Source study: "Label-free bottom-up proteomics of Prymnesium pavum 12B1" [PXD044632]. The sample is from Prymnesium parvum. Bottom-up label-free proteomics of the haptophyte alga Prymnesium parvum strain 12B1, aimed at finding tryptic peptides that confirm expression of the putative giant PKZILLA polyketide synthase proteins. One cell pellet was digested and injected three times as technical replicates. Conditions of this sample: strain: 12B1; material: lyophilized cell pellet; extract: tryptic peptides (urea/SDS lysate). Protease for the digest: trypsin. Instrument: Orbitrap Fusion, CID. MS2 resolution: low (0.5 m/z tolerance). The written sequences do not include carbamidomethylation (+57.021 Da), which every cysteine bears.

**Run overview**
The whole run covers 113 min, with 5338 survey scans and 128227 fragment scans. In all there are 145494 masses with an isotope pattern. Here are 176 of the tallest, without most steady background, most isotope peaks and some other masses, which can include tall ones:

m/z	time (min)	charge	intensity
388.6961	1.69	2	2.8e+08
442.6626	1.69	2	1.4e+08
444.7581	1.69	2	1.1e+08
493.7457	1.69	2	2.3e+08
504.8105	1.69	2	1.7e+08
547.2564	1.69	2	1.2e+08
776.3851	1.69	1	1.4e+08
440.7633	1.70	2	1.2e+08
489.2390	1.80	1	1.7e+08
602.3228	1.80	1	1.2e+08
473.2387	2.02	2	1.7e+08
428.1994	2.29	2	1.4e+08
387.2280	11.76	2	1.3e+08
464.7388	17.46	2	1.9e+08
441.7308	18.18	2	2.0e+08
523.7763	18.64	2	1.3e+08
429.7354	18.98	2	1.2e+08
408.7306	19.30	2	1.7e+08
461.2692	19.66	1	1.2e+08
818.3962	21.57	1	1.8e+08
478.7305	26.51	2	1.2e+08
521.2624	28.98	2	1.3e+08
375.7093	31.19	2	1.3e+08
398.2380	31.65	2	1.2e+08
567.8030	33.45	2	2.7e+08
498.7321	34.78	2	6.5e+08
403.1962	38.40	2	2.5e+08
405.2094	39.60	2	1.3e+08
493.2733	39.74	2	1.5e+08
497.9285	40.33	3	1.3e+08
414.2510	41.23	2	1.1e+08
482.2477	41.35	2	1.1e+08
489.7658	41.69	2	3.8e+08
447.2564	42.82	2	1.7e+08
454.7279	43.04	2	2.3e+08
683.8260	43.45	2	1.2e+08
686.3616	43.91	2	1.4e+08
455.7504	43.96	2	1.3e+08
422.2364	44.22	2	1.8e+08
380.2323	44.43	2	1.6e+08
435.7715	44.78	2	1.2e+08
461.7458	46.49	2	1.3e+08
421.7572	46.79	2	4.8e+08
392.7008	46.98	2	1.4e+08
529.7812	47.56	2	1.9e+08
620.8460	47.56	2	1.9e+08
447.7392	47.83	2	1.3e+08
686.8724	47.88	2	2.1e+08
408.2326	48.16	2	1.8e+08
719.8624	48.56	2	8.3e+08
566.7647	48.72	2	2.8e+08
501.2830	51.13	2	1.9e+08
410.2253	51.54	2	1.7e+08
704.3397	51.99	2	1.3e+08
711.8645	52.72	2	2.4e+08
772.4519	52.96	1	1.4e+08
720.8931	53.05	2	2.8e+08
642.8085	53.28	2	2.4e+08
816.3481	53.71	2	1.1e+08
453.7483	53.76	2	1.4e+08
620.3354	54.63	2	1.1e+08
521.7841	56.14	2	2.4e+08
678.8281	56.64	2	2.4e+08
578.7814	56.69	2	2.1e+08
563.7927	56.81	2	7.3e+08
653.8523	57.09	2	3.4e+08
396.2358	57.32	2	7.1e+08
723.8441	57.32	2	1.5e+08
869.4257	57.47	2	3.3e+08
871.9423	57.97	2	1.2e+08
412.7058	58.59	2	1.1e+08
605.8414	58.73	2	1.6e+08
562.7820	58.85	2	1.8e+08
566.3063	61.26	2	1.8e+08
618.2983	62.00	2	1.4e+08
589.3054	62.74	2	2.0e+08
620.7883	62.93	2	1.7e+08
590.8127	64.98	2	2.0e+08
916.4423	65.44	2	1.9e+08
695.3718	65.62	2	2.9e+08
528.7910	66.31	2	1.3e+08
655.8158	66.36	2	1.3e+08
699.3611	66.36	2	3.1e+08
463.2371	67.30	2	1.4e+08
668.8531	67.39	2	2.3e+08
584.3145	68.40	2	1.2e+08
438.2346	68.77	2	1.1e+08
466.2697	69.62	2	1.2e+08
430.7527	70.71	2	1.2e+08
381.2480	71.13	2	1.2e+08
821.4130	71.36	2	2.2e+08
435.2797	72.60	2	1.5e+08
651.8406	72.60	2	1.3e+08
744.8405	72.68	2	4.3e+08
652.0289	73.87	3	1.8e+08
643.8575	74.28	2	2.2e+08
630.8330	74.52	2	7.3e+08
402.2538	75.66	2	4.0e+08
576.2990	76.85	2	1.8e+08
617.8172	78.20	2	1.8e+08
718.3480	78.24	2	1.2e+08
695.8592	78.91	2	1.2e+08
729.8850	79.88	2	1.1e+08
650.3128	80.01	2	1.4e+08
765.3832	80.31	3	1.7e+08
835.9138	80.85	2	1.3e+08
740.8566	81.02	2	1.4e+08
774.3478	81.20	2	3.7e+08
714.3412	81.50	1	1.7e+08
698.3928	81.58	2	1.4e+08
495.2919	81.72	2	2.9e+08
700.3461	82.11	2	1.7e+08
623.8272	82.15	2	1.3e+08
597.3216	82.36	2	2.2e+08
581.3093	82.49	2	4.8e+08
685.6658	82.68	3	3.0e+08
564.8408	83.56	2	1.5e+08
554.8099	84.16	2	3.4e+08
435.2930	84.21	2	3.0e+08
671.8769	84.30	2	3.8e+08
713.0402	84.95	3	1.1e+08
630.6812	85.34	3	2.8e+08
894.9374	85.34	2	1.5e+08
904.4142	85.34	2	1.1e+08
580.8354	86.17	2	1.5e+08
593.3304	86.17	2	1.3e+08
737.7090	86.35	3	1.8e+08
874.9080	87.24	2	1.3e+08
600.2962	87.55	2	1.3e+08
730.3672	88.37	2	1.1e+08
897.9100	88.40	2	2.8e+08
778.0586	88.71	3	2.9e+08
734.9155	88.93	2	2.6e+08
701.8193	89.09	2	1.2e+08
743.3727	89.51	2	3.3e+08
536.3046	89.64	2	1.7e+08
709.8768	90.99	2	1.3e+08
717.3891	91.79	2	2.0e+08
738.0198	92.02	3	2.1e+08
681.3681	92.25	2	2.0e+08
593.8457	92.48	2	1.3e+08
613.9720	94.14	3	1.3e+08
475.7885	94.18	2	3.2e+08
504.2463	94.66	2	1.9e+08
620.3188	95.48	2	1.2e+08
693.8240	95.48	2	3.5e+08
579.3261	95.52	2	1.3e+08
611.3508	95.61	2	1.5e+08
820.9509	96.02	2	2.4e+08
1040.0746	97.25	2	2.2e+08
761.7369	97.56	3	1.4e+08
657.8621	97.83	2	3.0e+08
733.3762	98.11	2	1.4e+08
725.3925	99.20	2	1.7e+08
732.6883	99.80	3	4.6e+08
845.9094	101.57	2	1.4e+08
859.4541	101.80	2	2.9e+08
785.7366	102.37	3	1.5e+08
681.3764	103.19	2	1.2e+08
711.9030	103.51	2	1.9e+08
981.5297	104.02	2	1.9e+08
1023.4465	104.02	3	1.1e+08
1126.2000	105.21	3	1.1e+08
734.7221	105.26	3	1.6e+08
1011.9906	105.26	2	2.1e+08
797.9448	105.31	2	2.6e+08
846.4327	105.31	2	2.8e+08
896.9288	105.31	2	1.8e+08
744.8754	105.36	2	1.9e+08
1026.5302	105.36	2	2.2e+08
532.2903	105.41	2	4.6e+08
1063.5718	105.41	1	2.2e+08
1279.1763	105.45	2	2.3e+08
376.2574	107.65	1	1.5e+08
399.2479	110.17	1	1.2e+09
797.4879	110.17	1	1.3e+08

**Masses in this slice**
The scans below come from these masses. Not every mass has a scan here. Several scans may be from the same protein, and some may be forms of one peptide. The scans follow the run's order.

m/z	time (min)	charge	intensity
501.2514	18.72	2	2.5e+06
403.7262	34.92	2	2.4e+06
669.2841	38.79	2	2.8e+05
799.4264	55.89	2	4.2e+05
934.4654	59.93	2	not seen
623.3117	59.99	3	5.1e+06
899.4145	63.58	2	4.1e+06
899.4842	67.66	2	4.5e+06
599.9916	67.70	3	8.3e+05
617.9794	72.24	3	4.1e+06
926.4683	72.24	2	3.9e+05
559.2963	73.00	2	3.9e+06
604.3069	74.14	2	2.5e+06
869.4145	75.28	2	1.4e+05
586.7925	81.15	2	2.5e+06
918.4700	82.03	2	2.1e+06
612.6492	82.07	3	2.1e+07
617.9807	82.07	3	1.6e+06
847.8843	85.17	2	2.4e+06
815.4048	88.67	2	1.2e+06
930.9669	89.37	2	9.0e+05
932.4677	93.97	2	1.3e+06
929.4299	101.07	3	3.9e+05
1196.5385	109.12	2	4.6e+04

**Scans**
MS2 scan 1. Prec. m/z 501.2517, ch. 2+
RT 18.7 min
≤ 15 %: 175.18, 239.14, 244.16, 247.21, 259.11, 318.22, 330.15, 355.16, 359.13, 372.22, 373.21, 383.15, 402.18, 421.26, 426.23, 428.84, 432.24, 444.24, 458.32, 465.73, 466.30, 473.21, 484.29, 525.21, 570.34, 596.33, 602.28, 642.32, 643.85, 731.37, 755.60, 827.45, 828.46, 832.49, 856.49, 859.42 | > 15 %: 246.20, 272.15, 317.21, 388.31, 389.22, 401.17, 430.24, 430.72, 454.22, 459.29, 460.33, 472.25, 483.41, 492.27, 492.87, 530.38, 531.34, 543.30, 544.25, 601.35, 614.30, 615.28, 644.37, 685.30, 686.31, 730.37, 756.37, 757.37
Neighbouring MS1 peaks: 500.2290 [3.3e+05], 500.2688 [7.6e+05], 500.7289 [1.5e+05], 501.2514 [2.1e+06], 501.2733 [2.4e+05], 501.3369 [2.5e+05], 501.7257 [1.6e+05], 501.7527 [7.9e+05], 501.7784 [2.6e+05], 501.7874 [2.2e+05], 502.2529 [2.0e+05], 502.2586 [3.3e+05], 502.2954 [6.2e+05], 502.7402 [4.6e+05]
Labelled peaks: [(175.18, "y1"), (246.20, "y2"), (317.21, "y3"), (388.31, "y4"), (459.29, "y5"), (530.38, "y6"), (601.35, "y7"), (730.37, "y8"), (859.42, "y9"), (430.24, "y9 2+"), (465.73, "y10 2+"), (272.15, "b3"), (401.17, "b4"), (472.25, "b5"), (543.30, "b6"), (614.30, "b7"), (685.30, "b8"), (756.37, "b9"), (827.45, "b10"), (421.26, "y9-H2O 2+"), (383.15, "b4-H2O"), (454.22, "b5-H2O"), (525.21, "b6-H2O"), (596.33, "b7-H2O"), (244.16, "a3"), (373.21, "a4"), (444.24, "a5"), (492.27, "prec-H2O 2+"), (389.22, "y4 isotope"), (402.18, "b4 isotope"), (460.33, "y5 isotope"), (473.21, "b5 isotope"), (531.34, "y6 isotope"), (544.25, "b6 isotope"), (602.28, "y7 isotope"), (615.28, "b7 isotope"), (686.31, "b8 isotope"), (731.37, "y8 isotope"), (757.37, "b9 isotope")]
Assignment: AAEEAAAAAAR
How sure: 99%
Source protein: ATP-dependent transporter ycf16 (AB1Y20_014080, A0AB34IGX6)

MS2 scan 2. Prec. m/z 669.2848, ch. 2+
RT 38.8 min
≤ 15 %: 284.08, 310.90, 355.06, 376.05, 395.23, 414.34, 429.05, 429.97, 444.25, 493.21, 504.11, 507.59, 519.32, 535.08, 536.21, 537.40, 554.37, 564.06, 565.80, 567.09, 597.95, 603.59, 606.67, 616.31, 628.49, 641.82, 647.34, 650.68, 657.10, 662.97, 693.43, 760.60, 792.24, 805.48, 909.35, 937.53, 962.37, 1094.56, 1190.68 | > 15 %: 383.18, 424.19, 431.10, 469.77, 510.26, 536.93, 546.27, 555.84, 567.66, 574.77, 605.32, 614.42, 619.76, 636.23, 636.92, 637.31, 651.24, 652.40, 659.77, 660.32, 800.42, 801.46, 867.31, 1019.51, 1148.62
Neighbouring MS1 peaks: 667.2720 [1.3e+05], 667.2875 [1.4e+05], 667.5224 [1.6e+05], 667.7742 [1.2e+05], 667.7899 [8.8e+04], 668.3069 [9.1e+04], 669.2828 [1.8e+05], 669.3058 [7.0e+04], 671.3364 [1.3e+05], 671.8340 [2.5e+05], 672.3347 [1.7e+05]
Labelled peaks: [(284.08, "y2"), (383.18, "y3"), (546.27, "y4"), (962.37, "y8"), (1019.51, "y9"), (510.26, "y9 2+"), (1148.62, "y10"), (574.77, "y10 2+"), (376.05, "b3"), (792.24, "b7"), (660.32, "prec-H2O 2+")]
Assignment: (ac)-M(ox)EGSDDVYVHK
How sure: 99%
Source protein: ATP-dependent transporter ycf16 (AB1Y20_014080, A0AB34IGX6)

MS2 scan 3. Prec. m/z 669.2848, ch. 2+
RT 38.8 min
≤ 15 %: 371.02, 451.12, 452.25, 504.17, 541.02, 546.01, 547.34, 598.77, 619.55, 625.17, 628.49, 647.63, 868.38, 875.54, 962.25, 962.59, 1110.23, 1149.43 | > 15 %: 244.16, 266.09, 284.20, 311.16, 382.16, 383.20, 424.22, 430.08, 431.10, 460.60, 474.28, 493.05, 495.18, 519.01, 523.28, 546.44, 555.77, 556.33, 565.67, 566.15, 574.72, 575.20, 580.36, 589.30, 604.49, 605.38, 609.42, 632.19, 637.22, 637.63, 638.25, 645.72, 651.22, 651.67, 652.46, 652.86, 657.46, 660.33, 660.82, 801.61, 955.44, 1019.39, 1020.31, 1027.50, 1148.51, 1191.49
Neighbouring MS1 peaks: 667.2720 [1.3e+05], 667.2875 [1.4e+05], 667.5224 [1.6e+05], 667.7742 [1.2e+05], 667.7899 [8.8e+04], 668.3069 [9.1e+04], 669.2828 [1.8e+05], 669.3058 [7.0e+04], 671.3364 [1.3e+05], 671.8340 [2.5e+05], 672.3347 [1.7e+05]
Same precursor as scan 2 and at about the same time. The peaks in common include that scan's y2, y4, y8, y9, y10 and y10 2+.
Labelled peaks: [(284.20, "y2"), (546.44, "y4"), (875.54, "y7"), (962.59, "y8"), (1019.39, "y9"), (1148.51, "y10"), (574.72, "y10 2+"), (955.44, "b8"), (1191.49, "b10"), (266.09, "y2-H2O"), (660.33, "prec-H2O 2+"), (547.34, "y4 isotope"), (1020.31, "y9 isotope"), (1149.43, "y10 isotope")]
Assignment: (ac)-M(ox)EGSDDVYVHK
How sure: 99%
Source protein: ATP-dependent transporter ycf16 (AB1Y20_014080, A0AB34IGX6)

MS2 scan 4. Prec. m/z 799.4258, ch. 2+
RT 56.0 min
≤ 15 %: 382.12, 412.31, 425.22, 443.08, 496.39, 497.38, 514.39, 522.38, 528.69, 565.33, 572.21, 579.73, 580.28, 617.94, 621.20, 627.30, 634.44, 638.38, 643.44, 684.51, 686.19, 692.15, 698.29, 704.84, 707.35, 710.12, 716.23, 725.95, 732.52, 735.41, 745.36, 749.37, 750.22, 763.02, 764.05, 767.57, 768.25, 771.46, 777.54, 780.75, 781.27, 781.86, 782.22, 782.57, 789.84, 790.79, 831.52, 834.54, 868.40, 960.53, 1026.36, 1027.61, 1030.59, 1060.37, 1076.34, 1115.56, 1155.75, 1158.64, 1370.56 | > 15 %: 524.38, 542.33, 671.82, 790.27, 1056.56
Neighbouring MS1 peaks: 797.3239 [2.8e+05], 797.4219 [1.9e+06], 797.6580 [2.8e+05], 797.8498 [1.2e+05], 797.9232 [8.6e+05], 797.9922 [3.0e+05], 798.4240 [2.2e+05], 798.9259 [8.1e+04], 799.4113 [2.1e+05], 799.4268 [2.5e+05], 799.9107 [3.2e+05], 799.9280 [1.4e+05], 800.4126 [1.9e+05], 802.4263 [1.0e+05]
Labelled peaks: [(572.21, "y5"), (643.44, "y6"), (831.52, "y8"), (1056.56, "y10"), (1155.75, "y11"), (443.08, "b4"), (542.33, "b5"), (767.57, "b7"), (868.40, "b8"), (425.22, "b4-H2O"), (524.38, "b5-H2O"), (749.37, "b7-H2O"), (514.39, "a5"), (790.27, "prec-H2O 2+"), (750.22, "b7-H2O isotope")]
Assignment: VETLVPQTSAPQATR
How sure: 99%
Source protein: POTRA domain-containing protein (AB1Y20_016322, A0AB34ICD8)

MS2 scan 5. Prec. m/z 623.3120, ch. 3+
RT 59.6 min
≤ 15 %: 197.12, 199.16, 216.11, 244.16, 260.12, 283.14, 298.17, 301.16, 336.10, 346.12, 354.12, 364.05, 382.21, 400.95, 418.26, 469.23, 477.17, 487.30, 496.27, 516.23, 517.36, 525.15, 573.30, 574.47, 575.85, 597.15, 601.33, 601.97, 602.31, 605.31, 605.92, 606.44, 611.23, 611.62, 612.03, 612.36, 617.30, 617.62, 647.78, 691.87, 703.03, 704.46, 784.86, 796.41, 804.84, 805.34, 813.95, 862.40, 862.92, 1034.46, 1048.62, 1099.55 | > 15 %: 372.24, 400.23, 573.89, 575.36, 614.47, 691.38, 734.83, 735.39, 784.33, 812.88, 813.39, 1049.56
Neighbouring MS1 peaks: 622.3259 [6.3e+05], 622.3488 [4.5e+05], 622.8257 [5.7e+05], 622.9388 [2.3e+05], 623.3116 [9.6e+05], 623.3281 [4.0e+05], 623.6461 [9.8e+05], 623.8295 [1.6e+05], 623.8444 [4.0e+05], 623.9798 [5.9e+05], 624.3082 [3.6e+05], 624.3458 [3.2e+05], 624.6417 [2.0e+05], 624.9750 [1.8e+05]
Labelled peaks: [(647.78, "y11 2+"), (691.38, "y12 2+"), (734.83, "y13 2+"), (784.33, "y14 2+"), (812.88, "y15 2+"), (862.40, "y16 2+"), (575.36, "y16 3+"), (244.16, "b3"), (301.16, "b4"), (400.23, "b5"), (487.30, "b6"), (260.12, "y2-H2O"), (601.33, "y5-H2O"), (602.31, "y5-NH3"), (283.14, "b4-H2O"), (382.21, "b5-H2O"), (469.23, "b6-H2O"), (216.11, "a3"), (372.24, "a5")]
Assignment: SGVGVSSM(ox)GVM(ox)KPELVMK
How sure: 80%
Next best: SGVGVSSM(ox)GVMKPELVM(ox)K (confidence 5%)
The doubt is over which residue is modified.
Source protein: V-type proton ATPase proteolipid subunit (AB1Y20_009433, A0AB34K3X4)

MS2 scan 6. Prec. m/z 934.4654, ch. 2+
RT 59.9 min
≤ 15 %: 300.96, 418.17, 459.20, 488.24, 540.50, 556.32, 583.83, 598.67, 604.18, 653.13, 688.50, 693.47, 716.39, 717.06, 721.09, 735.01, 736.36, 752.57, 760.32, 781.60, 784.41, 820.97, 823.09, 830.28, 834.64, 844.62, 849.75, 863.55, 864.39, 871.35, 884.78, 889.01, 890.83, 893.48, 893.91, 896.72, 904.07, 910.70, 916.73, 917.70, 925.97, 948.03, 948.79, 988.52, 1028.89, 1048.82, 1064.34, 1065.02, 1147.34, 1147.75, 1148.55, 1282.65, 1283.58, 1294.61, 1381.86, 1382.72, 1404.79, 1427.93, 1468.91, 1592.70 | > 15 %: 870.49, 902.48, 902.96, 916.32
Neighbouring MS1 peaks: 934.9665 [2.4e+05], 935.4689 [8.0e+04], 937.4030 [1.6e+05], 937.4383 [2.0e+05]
Labelled peaks: [(716.39, "y6"), (844.62, "y7"), (1147.75, "y10"), (1294.61, "y11"), (1381.86, "y12"), (1468.91, "y13"), (735.01, "y13 2+"), (784.41, "y14 2+"), (300.96, "b4"), (556.32, "b7-H2O"), (760.32, "b9-H2O"), (459.20, "a6"), (1148.55, "y10 isotope"), (1382.72, "y12 isotope")]
Assignment: SGVGVSSM(ox)GVM(ox)KPELVMK
How sure: 90%
Source protein: V-type proton ATPase proteolipid subunit (AB1Y20_009433, A0AB34K3X4)

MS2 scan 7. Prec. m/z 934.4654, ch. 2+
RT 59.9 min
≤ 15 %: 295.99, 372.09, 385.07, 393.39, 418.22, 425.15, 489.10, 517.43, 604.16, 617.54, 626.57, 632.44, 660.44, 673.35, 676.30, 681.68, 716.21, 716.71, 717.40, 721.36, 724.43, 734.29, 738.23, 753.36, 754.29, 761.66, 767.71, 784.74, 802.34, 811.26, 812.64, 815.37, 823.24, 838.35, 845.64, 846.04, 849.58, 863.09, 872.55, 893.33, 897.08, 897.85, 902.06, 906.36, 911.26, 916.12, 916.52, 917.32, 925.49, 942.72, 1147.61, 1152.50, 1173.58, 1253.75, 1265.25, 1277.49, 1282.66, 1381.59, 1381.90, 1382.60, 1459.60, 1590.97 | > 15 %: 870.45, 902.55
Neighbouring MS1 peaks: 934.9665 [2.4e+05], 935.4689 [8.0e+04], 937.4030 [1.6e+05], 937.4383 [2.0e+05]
Labelled peaks: [(1147.61, "y10"), (1381.59, "y12"), (812.64, "y15 2+"), (721.36, "b8"), (1152.50, "b12"), (1590.97, "b16"), (925.49, "prec-H2O 2+")]
Assignment: SGVGVSSM(ox)GVM(ox)KPELVMK
How sure: 90%
Source protein: V-type proton ATPase proteolipid subunit (AB1Y20_009433, A0AB34K3X4)

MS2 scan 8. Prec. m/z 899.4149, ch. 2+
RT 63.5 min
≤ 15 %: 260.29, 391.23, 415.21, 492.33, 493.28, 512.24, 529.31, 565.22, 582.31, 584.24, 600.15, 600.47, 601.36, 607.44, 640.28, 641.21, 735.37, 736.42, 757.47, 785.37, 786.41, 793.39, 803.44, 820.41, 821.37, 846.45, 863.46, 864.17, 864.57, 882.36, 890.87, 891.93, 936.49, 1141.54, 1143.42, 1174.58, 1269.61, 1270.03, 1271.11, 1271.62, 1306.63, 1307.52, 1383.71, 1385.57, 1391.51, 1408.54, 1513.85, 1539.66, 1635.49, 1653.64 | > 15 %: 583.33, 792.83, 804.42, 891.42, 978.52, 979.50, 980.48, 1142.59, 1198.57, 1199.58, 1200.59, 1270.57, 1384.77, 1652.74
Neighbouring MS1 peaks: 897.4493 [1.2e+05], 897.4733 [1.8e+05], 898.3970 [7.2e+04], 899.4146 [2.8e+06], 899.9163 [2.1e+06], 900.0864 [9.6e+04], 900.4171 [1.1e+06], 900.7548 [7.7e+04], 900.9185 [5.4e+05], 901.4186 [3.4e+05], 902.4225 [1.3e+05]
Labelled peaks: [(260.29, "y2"), (391.23, "y3"), (492.33, "y4"), (607.44, "y5"), (735.37, "y6"), (863.46, "y7"), (978.52, "y8"), (1141.54, "y9"), (1198.57, "y10"), (1269.61, "y11"), (1383.71, "y12"), (415.21, "b4"), (529.31, "b5"), (600.47, "b6"), (820.41, "b8"), (1306.63, "b12"), (846.45, "y7-NH3"), (512.24, "b5-NH3"), (582.31, "b6-H2O"), (583.33, "b6-NH3"), (640.28, "b7-NH3"), (803.44, "b8-NH3"), (1174.58, "b11-NH3"), (584.24, "b6-NH3 isotope")]
Assignment: TLAENAGYDQQDTMIK
How sure: 99%
Source protein: T-complex protein 1 subunit zeta (AB1Y20_017140, A0AB34I864)

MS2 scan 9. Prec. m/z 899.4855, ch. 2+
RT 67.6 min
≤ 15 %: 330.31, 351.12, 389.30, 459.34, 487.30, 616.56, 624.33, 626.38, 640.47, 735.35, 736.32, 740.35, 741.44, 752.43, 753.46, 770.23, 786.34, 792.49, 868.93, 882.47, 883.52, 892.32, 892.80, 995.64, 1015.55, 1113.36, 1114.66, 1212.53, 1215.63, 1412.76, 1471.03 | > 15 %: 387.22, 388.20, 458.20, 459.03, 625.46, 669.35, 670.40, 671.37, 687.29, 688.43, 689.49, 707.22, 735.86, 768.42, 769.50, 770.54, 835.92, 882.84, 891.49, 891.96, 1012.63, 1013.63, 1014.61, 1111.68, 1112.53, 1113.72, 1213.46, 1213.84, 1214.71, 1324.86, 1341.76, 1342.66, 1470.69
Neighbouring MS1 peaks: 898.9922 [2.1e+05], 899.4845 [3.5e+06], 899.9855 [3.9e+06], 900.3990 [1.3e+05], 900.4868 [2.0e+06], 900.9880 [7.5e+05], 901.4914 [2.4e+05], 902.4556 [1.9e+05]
Labelled peaks: [(487.30, "y4"), (616.56, "y5"), (1012.63, "y9"), (1111.68, "y10"), (330.31, "b3"), (387.22, "b4"), (458.20, "b5"), (687.29, "b7"), (786.34, "b8"), (669.35, "b7-H2O"), (768.42, "b8-H2O"), (882.47, "b9-H2O"), (883.52, "b9-NH3"), (670.40, "b7-NH3 or y6-NH3")]
Assignment: (ac)-SSLGAQTVNPNAEVLKK
How sure: 99%
Source protein: T-complex protein 1 subunit zeta (AB1Y20_017140, A0AB34I864)

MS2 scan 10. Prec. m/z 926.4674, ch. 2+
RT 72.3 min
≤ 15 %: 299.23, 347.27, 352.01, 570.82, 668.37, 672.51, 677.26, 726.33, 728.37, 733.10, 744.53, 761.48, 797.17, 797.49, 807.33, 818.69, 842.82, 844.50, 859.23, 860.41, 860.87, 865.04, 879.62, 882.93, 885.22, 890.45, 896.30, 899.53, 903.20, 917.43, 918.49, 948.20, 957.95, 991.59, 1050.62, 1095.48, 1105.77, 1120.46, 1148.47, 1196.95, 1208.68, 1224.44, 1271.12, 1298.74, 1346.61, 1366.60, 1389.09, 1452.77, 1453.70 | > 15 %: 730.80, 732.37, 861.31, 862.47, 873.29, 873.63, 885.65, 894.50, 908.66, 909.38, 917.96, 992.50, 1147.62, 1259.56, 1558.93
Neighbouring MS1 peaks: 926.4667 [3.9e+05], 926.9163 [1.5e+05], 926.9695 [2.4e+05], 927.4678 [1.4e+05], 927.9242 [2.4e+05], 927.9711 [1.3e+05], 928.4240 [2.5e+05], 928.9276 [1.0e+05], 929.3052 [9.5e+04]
Labelled peaks: [(732.37, "y6"), (860.41, "y7"), (991.59, "y8"), (1147.62, "y10"), (1452.77, "y13"), (882.93, "y17 2+"), (861.31, "b10"), (992.50, "b11"), (1120.46, "b12"), (1346.61, "b14"), (1558.93, "b16"), (677.26, "a8"), (917.43, "prec-H2O 2+"), (1148.47, "y10 isotope"), (1453.70, "y13 isotope")]
Assignment: SGVGVSSMGVMKPELVM(ox)K
How sure: 99%
Source protein: V-type proton ATPase proteolipid subunit (AB1Y20_009433, A0AB34K3X4)

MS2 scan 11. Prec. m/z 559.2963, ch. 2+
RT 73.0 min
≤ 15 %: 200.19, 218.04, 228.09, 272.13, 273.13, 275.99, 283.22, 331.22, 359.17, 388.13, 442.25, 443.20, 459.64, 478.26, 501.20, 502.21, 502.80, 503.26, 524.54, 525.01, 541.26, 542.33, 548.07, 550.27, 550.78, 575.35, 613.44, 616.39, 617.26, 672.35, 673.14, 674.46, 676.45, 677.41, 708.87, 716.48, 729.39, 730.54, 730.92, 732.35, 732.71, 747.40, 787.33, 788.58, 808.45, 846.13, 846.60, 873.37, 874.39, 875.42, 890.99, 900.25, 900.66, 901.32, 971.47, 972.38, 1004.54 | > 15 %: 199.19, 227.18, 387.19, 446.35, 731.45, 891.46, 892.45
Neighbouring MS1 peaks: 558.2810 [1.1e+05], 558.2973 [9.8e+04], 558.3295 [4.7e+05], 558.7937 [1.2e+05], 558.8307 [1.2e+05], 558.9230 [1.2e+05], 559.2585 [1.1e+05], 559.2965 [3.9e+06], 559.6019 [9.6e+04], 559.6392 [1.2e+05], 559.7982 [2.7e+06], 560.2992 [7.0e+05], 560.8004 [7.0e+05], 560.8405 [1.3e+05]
Labelled peaks: [(218.04, "y2"), (331.22, "y3"), (616.39, "y6"), (731.45, "y7"), (891.46, "y8"), (1004.54, "y9"), (502.80, "y9 2+"), (227.18, "b2"), (387.19, "b3"), (502.21, "b4"), (672.35, "b6"), (787.33, "b7"), (971.47, "b9"), (874.39, "y8-NH3"), (199.19, "a2"), (446.35, "y4 or y8 2+"), (550.27, "prec-H2O 2+"), (388.13, "b3 isotope"), (617.26, "y6 isotope"), (732.35, "y7 isotope"), (875.42, "y8-NH3 isotope"), (892.45, "y8 isotope"), (972.38, "b9 isotope")]
Assignment: LLCDGIDLAK
How sure: 99%
Source protein: T-complex protein 1 subunit zeta (AB1Y20_017140, A0AB34I864)

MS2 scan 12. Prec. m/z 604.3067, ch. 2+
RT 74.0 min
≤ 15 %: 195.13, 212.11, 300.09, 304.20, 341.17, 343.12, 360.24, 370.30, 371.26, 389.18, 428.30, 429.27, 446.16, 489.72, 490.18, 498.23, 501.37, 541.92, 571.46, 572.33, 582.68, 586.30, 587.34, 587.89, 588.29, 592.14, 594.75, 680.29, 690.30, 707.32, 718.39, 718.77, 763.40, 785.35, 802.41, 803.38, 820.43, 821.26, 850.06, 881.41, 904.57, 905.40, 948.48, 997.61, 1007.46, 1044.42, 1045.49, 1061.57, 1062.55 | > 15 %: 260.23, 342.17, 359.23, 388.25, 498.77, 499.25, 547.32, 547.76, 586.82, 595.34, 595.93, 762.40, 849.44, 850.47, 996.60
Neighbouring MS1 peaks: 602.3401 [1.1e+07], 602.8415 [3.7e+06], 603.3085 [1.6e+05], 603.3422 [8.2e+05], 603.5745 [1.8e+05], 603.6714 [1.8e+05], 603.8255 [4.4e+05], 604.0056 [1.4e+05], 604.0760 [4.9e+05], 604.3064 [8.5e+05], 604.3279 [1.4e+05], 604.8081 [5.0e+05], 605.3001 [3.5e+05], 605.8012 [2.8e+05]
Labelled peaks: [(260.23, "y2"), (388.25, "y3"), (501.37, "y4"), (762.40, "y6"), (849.44, "y7"), (996.60, "y8"), (498.77, "y8 2+"), (547.32, "y9 2+"), (212.11, "b2"), (359.23, "b3"), (446.16, "b4"), (707.32, "b6"), (820.43, "b7"), (948.48, "b8"), (1061.57, "b9"), (370.30, "y3-H2O"), (371.26, "y3-NH3"), (195.13, "b2-NH3"), (341.17, "b3-H2O"), (342.17, "b3-NH3"), (428.30, "b4-H2O"), (429.27, "b4-NH3"), (690.30, "b6-NH3"), (802.41, "b7-H2O"), (1044.42, "b9-NH3"), (595.34, "prec-H2O 2+"), (360.24, "b3 isotope"), (389.18, "y3 isotope"), (763.40, "y6 isotope"), (821.26, "b7 isotope"), (997.61, "y8 isotope"), (1045.49, "b9-NH3 isotope"), (1062.55, "b9 isotope")]
Assignment: NPFSCTIQIK
How sure: 99%
Source protein: T-complex protein 1 subunit zeta (AB1Y20_017140, A0AB34I864)

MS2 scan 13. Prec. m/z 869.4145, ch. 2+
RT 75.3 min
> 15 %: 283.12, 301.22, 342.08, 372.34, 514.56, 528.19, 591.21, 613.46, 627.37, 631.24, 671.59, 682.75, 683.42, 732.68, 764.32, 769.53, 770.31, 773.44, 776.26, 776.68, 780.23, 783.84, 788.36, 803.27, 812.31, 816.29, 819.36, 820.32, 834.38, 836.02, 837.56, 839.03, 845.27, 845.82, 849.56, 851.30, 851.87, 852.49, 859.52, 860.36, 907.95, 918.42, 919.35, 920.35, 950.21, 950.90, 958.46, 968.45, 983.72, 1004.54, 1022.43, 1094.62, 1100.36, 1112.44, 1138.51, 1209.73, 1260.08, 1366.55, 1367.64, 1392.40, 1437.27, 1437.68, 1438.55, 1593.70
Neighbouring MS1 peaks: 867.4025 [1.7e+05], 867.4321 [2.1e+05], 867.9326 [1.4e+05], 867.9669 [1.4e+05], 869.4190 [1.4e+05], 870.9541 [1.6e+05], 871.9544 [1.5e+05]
Labelled peaks: [(301.22, "y3"), (372.34, "y4"), (528.19, "y6"), (770.31, "y8"), (983.72, "y11"), (1112.44, "y12"), (776.68, "y15 2+"), (812.31, "b7"), (968.45, "b9"), (1366.55, "b13"), (1437.68, "b14"), (283.12, "y3-H2O"), (1094.62, "y12-H2O"), (851.30, "b8-H2O"), (860.36, "prec-H2O 2+"), (1367.64, "b13 isotope")]
Assignment: SVYEM(ox)EGGVLEGVAPGK
How sure: 99%
Source protein: 3-hydroxyisobutyrate dehydrogenase (AB1Y20_001910, A0AB34J7C1)

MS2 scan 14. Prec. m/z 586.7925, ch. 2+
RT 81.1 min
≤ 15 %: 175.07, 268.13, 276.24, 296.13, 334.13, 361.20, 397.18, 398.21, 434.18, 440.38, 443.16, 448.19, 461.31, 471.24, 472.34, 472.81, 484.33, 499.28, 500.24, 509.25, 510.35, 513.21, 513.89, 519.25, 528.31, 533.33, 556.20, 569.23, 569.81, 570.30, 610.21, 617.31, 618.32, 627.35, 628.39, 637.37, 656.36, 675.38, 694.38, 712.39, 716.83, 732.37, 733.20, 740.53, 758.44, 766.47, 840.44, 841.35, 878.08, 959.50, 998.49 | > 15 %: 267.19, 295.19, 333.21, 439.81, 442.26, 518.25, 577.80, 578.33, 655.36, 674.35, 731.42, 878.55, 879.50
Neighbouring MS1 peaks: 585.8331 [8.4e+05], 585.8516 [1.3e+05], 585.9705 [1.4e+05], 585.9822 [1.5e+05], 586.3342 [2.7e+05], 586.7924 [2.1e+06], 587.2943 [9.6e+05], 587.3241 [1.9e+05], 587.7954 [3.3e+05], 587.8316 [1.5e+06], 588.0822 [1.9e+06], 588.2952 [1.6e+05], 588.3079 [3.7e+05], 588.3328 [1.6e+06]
Labelled peaks: [(175.07, "y1"), (276.24, "y2"), (333.21, "y3"), (461.31, "y4"), (518.25, "y5"), (617.31, "y6"), (674.35, "y7"), (731.42, "y8"), (878.55, "y9"), (439.81, "y9 2+"), (295.19, "b2"), (442.26, "b3"), (499.28, "b4"), (556.20, "b5"), (655.36, "b6"), (712.39, "b7"), (840.44, "b8"), (998.49, "b10"), (637.37, "b6-H2O"), (694.38, "b7-H2O"), (267.19, "a2"), (471.24, "a4"), (528.31, "a5"), (627.35, "a6"), (577.80, "prec-H2O 2+"), (443.16, "b3 isotope"), (519.25, "y5 isotope"), (618.32, "y6 isotope"), (675.38, "y7 isotope"), (732.37, "y8 isotope"), (841.35, "b8 isotope"), (879.50, "y9 isotope")]
Assignment: FFFGGVGQGTR
How sure: 99%
Source protein: 3-hydroxyisobutyrate dehydrogenase (AB1Y20_001910, A0AB34J7C1)

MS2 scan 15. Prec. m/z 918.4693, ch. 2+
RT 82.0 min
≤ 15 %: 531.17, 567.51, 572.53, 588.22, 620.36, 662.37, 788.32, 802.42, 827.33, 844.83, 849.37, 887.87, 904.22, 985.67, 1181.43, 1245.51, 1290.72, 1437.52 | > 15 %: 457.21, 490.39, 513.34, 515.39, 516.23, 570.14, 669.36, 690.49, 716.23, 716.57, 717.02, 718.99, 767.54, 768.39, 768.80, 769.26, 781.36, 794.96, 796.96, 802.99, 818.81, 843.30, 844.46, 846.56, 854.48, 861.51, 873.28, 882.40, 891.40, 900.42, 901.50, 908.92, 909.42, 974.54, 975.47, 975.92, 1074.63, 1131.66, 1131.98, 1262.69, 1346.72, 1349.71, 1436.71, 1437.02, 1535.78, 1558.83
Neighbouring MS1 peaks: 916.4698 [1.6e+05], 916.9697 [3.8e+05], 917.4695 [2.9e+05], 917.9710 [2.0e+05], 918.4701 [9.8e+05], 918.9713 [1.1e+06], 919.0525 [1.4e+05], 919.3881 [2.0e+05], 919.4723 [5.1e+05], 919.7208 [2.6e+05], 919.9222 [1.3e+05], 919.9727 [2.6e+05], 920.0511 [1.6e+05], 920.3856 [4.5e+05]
Compared with scan 10, this peptide measures about 16.00 Da lighter. Recurring here: scan 10's b10, b14 and b16. Moved by the same mass: that scan's y6 to 716.57, y7 to 844.46, y8 to 975.47, y10 to 1131.66, y13 to 1436.71.
Labelled peaks: [(490.39, "y4"), (716.57, "y6"), (844.46, "y7"), (975.47, "y8"), (1074.63, "y9"), (1131.66, "y10"), (1262.69, "y11"), (1349.71, "y12"), (1436.71, "y13"), (718.99, "y13 2+"), (1535.78, "y14"), (796.96, "y15 2+"), (846.56, "y16 2+"), (861.51, "b10"), (1346.72, "b14"), (1558.83, "b16"), (843.30, "b10-H2O"), (974.54, "b11-H2O"), (909.42, "prec-H2O 2+")]
Assignment: SGVGVSSMGVMKPELVMK
How sure: 99%
Source protein: V-type proton ATPase proteolipid subunit (AB1Y20_009433, A0AB34K3X4)

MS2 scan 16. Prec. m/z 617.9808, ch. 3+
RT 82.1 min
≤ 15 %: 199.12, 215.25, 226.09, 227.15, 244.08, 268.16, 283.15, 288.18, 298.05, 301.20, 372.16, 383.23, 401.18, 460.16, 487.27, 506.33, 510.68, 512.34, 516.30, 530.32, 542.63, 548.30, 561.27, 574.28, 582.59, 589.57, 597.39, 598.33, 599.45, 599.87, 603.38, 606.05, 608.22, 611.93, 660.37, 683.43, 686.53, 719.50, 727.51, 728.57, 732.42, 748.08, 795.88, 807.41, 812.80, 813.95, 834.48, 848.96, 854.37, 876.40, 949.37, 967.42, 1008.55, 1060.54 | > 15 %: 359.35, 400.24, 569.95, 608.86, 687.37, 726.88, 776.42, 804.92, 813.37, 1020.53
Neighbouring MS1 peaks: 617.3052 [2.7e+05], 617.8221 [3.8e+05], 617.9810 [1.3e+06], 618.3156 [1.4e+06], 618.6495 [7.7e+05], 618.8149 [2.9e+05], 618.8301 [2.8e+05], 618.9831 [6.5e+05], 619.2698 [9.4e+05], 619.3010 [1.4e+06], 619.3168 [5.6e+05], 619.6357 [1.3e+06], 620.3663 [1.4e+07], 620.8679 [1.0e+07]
Relative to scan 6, this peptide measures about 16.00 Da lighter. The peaks in common include scan 6's b4. Shifted by that mass, divided by the ion's charge: scan 6's y13 2+ to 726.88, y14 2+ to 776.42.
Labelled peaks: [(506.33, "y4"), (732.42, "y6"), (683.43, "y12 2+"), (726.88, "y13 2+"), (776.42, "y14 2+"), (804.92, "y15 2+"), (854.37, "y16 2+"), (244.08, "b3"), (301.20, "b4"), (400.24, "b5"), (487.27, "b6"), (608.86, "b13 2+"), (226.09, "b3-H2O"), (283.15, "b4-H2O"), (687.37, "b8-H2O"), (372.16, "a5"), (401.18, "b5 isotope")]
Assignment: SGVGVSSMGVMKPELVM(ox)K
How sure: 80%
Next best: SGVGVSSMGVM(ox)KPELVMK (confidence 15%)
The doubt is over which residue is modified.
Source protein: V-type proton ATPase proteolipid subunit (AB1Y20_009433, A0AB34K3X4)

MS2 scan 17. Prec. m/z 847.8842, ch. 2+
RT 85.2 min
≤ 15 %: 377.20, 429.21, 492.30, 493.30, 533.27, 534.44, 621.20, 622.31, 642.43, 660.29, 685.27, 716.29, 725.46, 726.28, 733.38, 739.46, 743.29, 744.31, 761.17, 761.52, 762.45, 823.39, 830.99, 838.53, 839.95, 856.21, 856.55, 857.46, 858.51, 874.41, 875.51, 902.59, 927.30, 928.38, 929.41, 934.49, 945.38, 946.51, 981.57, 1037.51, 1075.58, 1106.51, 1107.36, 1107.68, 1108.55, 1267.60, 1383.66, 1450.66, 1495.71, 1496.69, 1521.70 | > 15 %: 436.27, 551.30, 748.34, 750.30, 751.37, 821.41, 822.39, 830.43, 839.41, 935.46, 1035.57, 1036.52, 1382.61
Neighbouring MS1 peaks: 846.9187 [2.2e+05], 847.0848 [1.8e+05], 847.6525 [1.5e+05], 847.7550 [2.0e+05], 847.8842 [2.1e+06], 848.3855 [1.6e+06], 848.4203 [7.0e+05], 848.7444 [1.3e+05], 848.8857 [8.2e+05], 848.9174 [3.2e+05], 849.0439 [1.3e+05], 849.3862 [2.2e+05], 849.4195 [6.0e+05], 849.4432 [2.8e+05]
Labelled peaks: [(377.20, "y3"), (492.30, "y4"), (621.20, "y5"), (750.30, "y6"), (821.41, "y7"), (934.49, "y8"), (1035.57, "y9"), (1106.51, "y10"), (429.21, "b4"), (660.29, "b6"), (761.52, "b7"), (874.41, "b8"), (945.38, "b9"), (642.43, "b6-H2O"), (856.55, "b8-H2O"), (857.46, "b8-NH3"), (493.30, "y4 isotope"), (622.31, "y5 isotope"), (822.39, "y7 isotope"), (858.51, "b8-NH3 isotope"), (1107.36, "y10 isotope")]
Assignment: TVIDCATLAEEDMAR
How sure: 99%
Source protein: 3-hydroxyisobutyrate dehydrogenase (AB1Y20_001910, A0AB34J7C1)

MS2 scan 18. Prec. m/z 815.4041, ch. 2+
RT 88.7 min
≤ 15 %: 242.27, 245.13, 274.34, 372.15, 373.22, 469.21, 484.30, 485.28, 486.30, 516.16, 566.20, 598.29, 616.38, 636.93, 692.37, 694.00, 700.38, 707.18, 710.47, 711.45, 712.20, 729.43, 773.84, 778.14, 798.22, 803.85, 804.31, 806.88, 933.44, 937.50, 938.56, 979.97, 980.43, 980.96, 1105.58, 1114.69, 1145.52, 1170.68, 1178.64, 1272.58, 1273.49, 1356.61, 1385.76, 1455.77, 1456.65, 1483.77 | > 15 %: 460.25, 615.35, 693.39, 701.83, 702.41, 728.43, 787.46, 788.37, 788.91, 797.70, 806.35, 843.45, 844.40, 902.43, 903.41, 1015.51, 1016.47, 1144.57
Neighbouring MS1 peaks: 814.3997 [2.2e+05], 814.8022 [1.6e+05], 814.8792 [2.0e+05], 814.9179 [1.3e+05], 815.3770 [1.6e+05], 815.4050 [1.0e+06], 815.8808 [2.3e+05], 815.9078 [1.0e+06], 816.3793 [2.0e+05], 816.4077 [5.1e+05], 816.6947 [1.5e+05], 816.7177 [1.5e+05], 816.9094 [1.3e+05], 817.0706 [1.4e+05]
Labelled peaks: [(274.34, "y2"), (460.25, "y4"), (787.46, "y7"), (902.43, "y8"), (1015.51, "y9"), (1144.57, "y10"), (1272.58, "y11"), (636.93, "y11 2+"), (1385.76, "y12"), (693.39, "y12 2+"), (245.13, "b2"), (486.30, "b4"), (615.35, "b5"), (728.43, "b6"), (843.45, "b7"), (1170.68, "b10"), (1356.61, "b12"), (1455.77, "b13"), (469.21, "b4-NH3"), (598.29, "b5-NH3"), (710.47, "b6-H2O"), (711.45, "b6-NH3"), (700.38, "a6"), (806.35, "prec-H2O 2+"), (616.38, "b5 isotope"), (729.43, "b6 isotope"), (788.37, "y7 isotope"), (844.40, "b7 isotope"), (903.41, "y8 isotope"), (1016.47, "y9 isotope"), (1145.52, "y10 isotope"), (1273.49, "y11 isotope"), (1456.65, "b13 isotope")]
Assignment: LMLQELDPTEGEVR
How sure: 99%
Source protein: ATP-dependent transporter ycf16 (AB1Y20_014080, A0AB34IGX6)

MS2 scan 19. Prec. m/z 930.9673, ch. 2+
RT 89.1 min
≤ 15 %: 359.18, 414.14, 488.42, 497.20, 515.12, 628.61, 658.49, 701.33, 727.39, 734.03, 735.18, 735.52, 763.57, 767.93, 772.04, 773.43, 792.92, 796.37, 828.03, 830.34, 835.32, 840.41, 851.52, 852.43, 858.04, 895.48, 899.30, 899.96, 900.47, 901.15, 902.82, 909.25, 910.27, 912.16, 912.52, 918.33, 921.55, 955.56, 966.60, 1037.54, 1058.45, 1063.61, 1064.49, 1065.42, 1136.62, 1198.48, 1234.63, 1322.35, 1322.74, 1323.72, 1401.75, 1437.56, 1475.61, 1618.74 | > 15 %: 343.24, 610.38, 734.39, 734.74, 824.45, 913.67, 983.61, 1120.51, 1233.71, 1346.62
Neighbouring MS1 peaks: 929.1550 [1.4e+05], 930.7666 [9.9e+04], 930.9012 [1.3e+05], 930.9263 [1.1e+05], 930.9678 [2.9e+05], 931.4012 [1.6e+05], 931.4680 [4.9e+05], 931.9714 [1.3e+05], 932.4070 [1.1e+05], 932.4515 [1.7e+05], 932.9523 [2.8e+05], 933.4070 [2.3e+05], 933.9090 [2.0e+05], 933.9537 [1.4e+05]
Labelled peaks: [(966.60, "y9"), (1037.54, "y10"), (1233.71, "y12"), (1346.62, "y13"), (1475.61, "y14"), (515.12, "b5"), (824.45, "b8"), (895.48, "b9"), (497.20, "b5-H2O"), (610.38, "b6-H2O"), (1065.42, "b11-H2O"), (796.37, "a8"), (1234.63, "y12 isotope")]
Assignment: SQGLELPVASTADSVMQK
How sure: 90%
Source protein: 3-hydroxyisobutyrate dehydrogenase (AB1Y20_001910, A0AB34J7C1)

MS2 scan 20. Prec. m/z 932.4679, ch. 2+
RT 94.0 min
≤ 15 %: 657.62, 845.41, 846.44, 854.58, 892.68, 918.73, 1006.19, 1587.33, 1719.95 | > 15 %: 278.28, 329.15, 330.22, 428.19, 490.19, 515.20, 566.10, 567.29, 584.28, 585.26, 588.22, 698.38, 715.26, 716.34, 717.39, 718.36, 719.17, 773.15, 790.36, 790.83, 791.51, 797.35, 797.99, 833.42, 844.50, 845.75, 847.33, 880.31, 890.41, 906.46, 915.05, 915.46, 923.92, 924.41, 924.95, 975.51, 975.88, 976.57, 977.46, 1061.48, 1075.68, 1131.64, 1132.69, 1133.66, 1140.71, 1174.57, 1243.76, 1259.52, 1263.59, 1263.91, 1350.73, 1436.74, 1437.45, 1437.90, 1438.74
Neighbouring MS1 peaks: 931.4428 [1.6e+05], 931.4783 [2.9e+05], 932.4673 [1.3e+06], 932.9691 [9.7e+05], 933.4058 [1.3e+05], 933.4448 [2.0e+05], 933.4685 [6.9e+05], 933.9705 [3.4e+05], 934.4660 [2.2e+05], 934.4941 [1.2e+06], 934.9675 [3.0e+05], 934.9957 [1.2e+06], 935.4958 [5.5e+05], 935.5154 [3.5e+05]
Relative to scan 15, this peptide measures about 28.00 Da heavier. The peaks in common include scan 15's y4, y6, y7, y8, y10, y13, y13 2+ and y16 2+.
Labelled peaks: [(278.28, "y2"), (490.19, "y4"), (716.34, "y6"), (844.50, "y7"), (975.51, "y8"), (1131.64, "y10"), (1436.74, "y13"), (719.17, "y13 2+"), (846.44, "y16 2+"), (329.15, "b4"), (428.19, "b5"), (515.20, "b6"), (790.36, "b9"), (698.38, "y6-H2O"), (584.28, "b7-H2O"), (585.26, "b7-NH3"), (715.26, "b8-H2O"), (924.41, "prec-NH3 2+"), (845.41, "y7 isotope")]
Assignment: (fo)-SGVGVSSMGVMKPELVMK
How sure: 90%
Source protein: V-type proton ATPase proteolipid subunit (AB1Y20_009433, A0AB34K3X4)

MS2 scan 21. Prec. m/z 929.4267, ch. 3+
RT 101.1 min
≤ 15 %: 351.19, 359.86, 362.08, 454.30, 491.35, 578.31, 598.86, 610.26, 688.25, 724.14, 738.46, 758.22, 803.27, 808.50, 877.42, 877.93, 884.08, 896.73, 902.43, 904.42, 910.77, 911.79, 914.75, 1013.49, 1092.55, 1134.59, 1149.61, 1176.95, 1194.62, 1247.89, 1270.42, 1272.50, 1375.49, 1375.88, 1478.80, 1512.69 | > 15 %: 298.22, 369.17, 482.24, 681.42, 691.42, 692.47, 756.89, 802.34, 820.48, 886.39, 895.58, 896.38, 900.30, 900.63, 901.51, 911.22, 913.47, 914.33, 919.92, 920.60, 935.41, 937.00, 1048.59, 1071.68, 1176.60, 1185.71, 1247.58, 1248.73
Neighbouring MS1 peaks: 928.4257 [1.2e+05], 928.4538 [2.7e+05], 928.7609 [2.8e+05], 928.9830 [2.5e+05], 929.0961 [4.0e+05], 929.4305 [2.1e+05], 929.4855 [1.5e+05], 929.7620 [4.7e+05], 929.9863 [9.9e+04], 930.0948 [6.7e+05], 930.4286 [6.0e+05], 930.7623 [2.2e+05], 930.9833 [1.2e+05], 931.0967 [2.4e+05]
Labelled peaks: [(738.46, "y6"), (901.51, "y7"), (1071.68, "y9"), (1185.71, "y10"), (937.00, "y16 2+"), (913.47, "b9"), (1272.50, "b12"), (886.39, "b17 2+"), (491.35, "y4-NH3"), (895.58, "b9-H2O"), (877.42, "b17-H2O 2+"), (896.38, "b9-H2O isotope"), (902.43, "y7 isotope"), (914.33, "b9 isotope")]
Assignment: IGLDINTGEPM(ox)DPCANGIYDN(deam)YVVK isolated at M+1
How sure: 70%
Next best: IGLDINTGEPM(ox)DPCAN(deam)GIYDNYVVK isolated at M+1 (confidence 5%)
Source protein: T-complex protein 1 subunit zeta (AB1Y20_017140, A0AB34I864), if the peptide is right

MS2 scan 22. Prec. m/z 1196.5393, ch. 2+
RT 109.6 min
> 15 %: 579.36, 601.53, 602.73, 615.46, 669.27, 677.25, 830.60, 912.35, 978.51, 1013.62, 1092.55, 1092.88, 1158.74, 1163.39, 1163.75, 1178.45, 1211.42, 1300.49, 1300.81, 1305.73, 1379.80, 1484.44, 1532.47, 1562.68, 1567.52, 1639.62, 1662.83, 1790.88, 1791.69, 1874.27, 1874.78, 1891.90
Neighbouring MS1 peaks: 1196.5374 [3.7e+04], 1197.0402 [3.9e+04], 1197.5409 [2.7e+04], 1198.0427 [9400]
Labelled peaks: nothing assigned
Assignment: unknown

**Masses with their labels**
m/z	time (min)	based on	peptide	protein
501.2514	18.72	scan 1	AAEEAAAAAAR	ATP-dependent transporter ycf16 (A0AB34IGX6)
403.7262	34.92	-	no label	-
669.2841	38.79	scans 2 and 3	(ac)-M(ox)EGSDDVYVHK	ATP-dependent transporter ycf16 (A0AB34IGX6)
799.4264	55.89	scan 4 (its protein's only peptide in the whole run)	VETLVPQTSAPQATR	POTRA domain-containing protein (A0AB34ICD8) (rests on one peptide)
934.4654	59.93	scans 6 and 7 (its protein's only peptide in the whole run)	SGVGVSSM(ox)GVM(ox)KPELVMK	V-type proton ATPase proteolipid subunit (A0AB34K3X4) (rests on one peptide)
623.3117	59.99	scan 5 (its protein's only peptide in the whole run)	SGVGVSSM(ox)GVM(ox)KPELVMK (site uncertain)	V-type proton ATPase proteolipid subunit (A0AB34K3X4) (rests on one peptide)
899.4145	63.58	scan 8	TLAENAGYDQQDTMIK	T-complex protein 1 subunit zeta (A0AB34I864)
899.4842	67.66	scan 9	(ac)-SSLGAQTVNPNAEVLKK	T-complex protein 1 subunit zeta (A0AB34I864)
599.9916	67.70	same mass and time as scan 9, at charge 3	(ac)-SSLGAQTVNPNAEVLKK	T-complex protein 1 subunit zeta (A0AB34I864)
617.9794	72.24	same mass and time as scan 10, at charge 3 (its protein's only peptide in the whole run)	SGVGVSSMGVMKPELVM(ox)K	V-type proton ATPase proteolipid subunit (A0AB34K3X4) (rests on one peptide)
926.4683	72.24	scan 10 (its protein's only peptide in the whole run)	SGVGVSSMGVMKPELVM(ox)K	V-type proton ATPase proteolipid subunit (A0AB34K3X4) (rests on one peptide)
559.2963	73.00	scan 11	LLCDGIDLAK	T-complex protein 1 subunit zeta (A0AB34I864)
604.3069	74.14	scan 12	NPFSCTIQIK	T-complex protein 1 subunit zeta (A0AB34I864)
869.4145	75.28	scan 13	SVYEM(ox)EGGVLEGVAPGK	3-hydroxyisobutyrate dehydrogenase (A0AB34J7C1)
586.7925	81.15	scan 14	FFFGGVGQGTR	3-hydroxyisobutyrate dehydrogenase (A0AB34J7C1)
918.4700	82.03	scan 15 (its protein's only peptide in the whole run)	SGVGVSSMGVMKPELVMK	V-type proton ATPase proteolipid subunit (A0AB34K3X4) (rests on one peptide)
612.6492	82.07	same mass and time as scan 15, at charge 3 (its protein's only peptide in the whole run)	SGVGVSSMGVMKPELVMK	V-type proton ATPase proteolipid subunit (A0AB34K3X4) (rests on one peptide)
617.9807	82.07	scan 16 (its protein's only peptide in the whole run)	SGVGVSSMGVMKPELVM(ox)K (site uncertain)	V-type proton ATPase proteolipid subunit (A0AB34K3X4) (rests on one peptide)
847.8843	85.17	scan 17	TVIDCATLAEEDMAR	3-hydroxyisobutyrate dehydrogenase (A0AB34J7C1)
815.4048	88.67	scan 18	LMLQELDPTEGEVR	ATP-dependent transporter ycf16 (A0AB34IGX6)
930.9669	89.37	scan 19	SQGLELPVASTADSVMQK	3-hydroxyisobutyrate dehydrogenase (A0AB34J7C1)
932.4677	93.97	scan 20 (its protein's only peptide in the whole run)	(fo)-SGVGVSSMGVMKPELVMK	V-type proton ATPase proteolipid subunit (A0AB34K3X4) (rests on one peptide)
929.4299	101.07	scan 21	IGLDINTGEPM(ox)DPCANGIYDN(deam)YVVK isolated at M+1 (uncertain)	T-complex protein 1 subunit zeta (A0AB34I864), if the peptide is right
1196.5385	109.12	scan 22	no label	-

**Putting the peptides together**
- Scans 1, 2, 3 and 18: 3 peptides of ATP-dependent transporter ycf16 (AB1Y20_014080, A0AB34IGX6). These scans cover residues 1-11, 436-449 and 690-700 of its 883 residues.
- Scans 8, 9, 11 and 12: 4 peptides of T-complex protein 1 subunit zeta (AB1Y20_017140, A0AB34I864). These scans cover residues 2-18, 120-129, 370-379 and 452-467 of its 533 residues. Scan 21 may belong here too.
- Scans 13, 14, 17 and 19: 4 peptides of 3-hydroxyisobutyrate dehydrogenase (AB1Y20_001910, A0AB34J7C1). These scans cover residues 77-108, 163-173 and 254-271 of its 293 residues.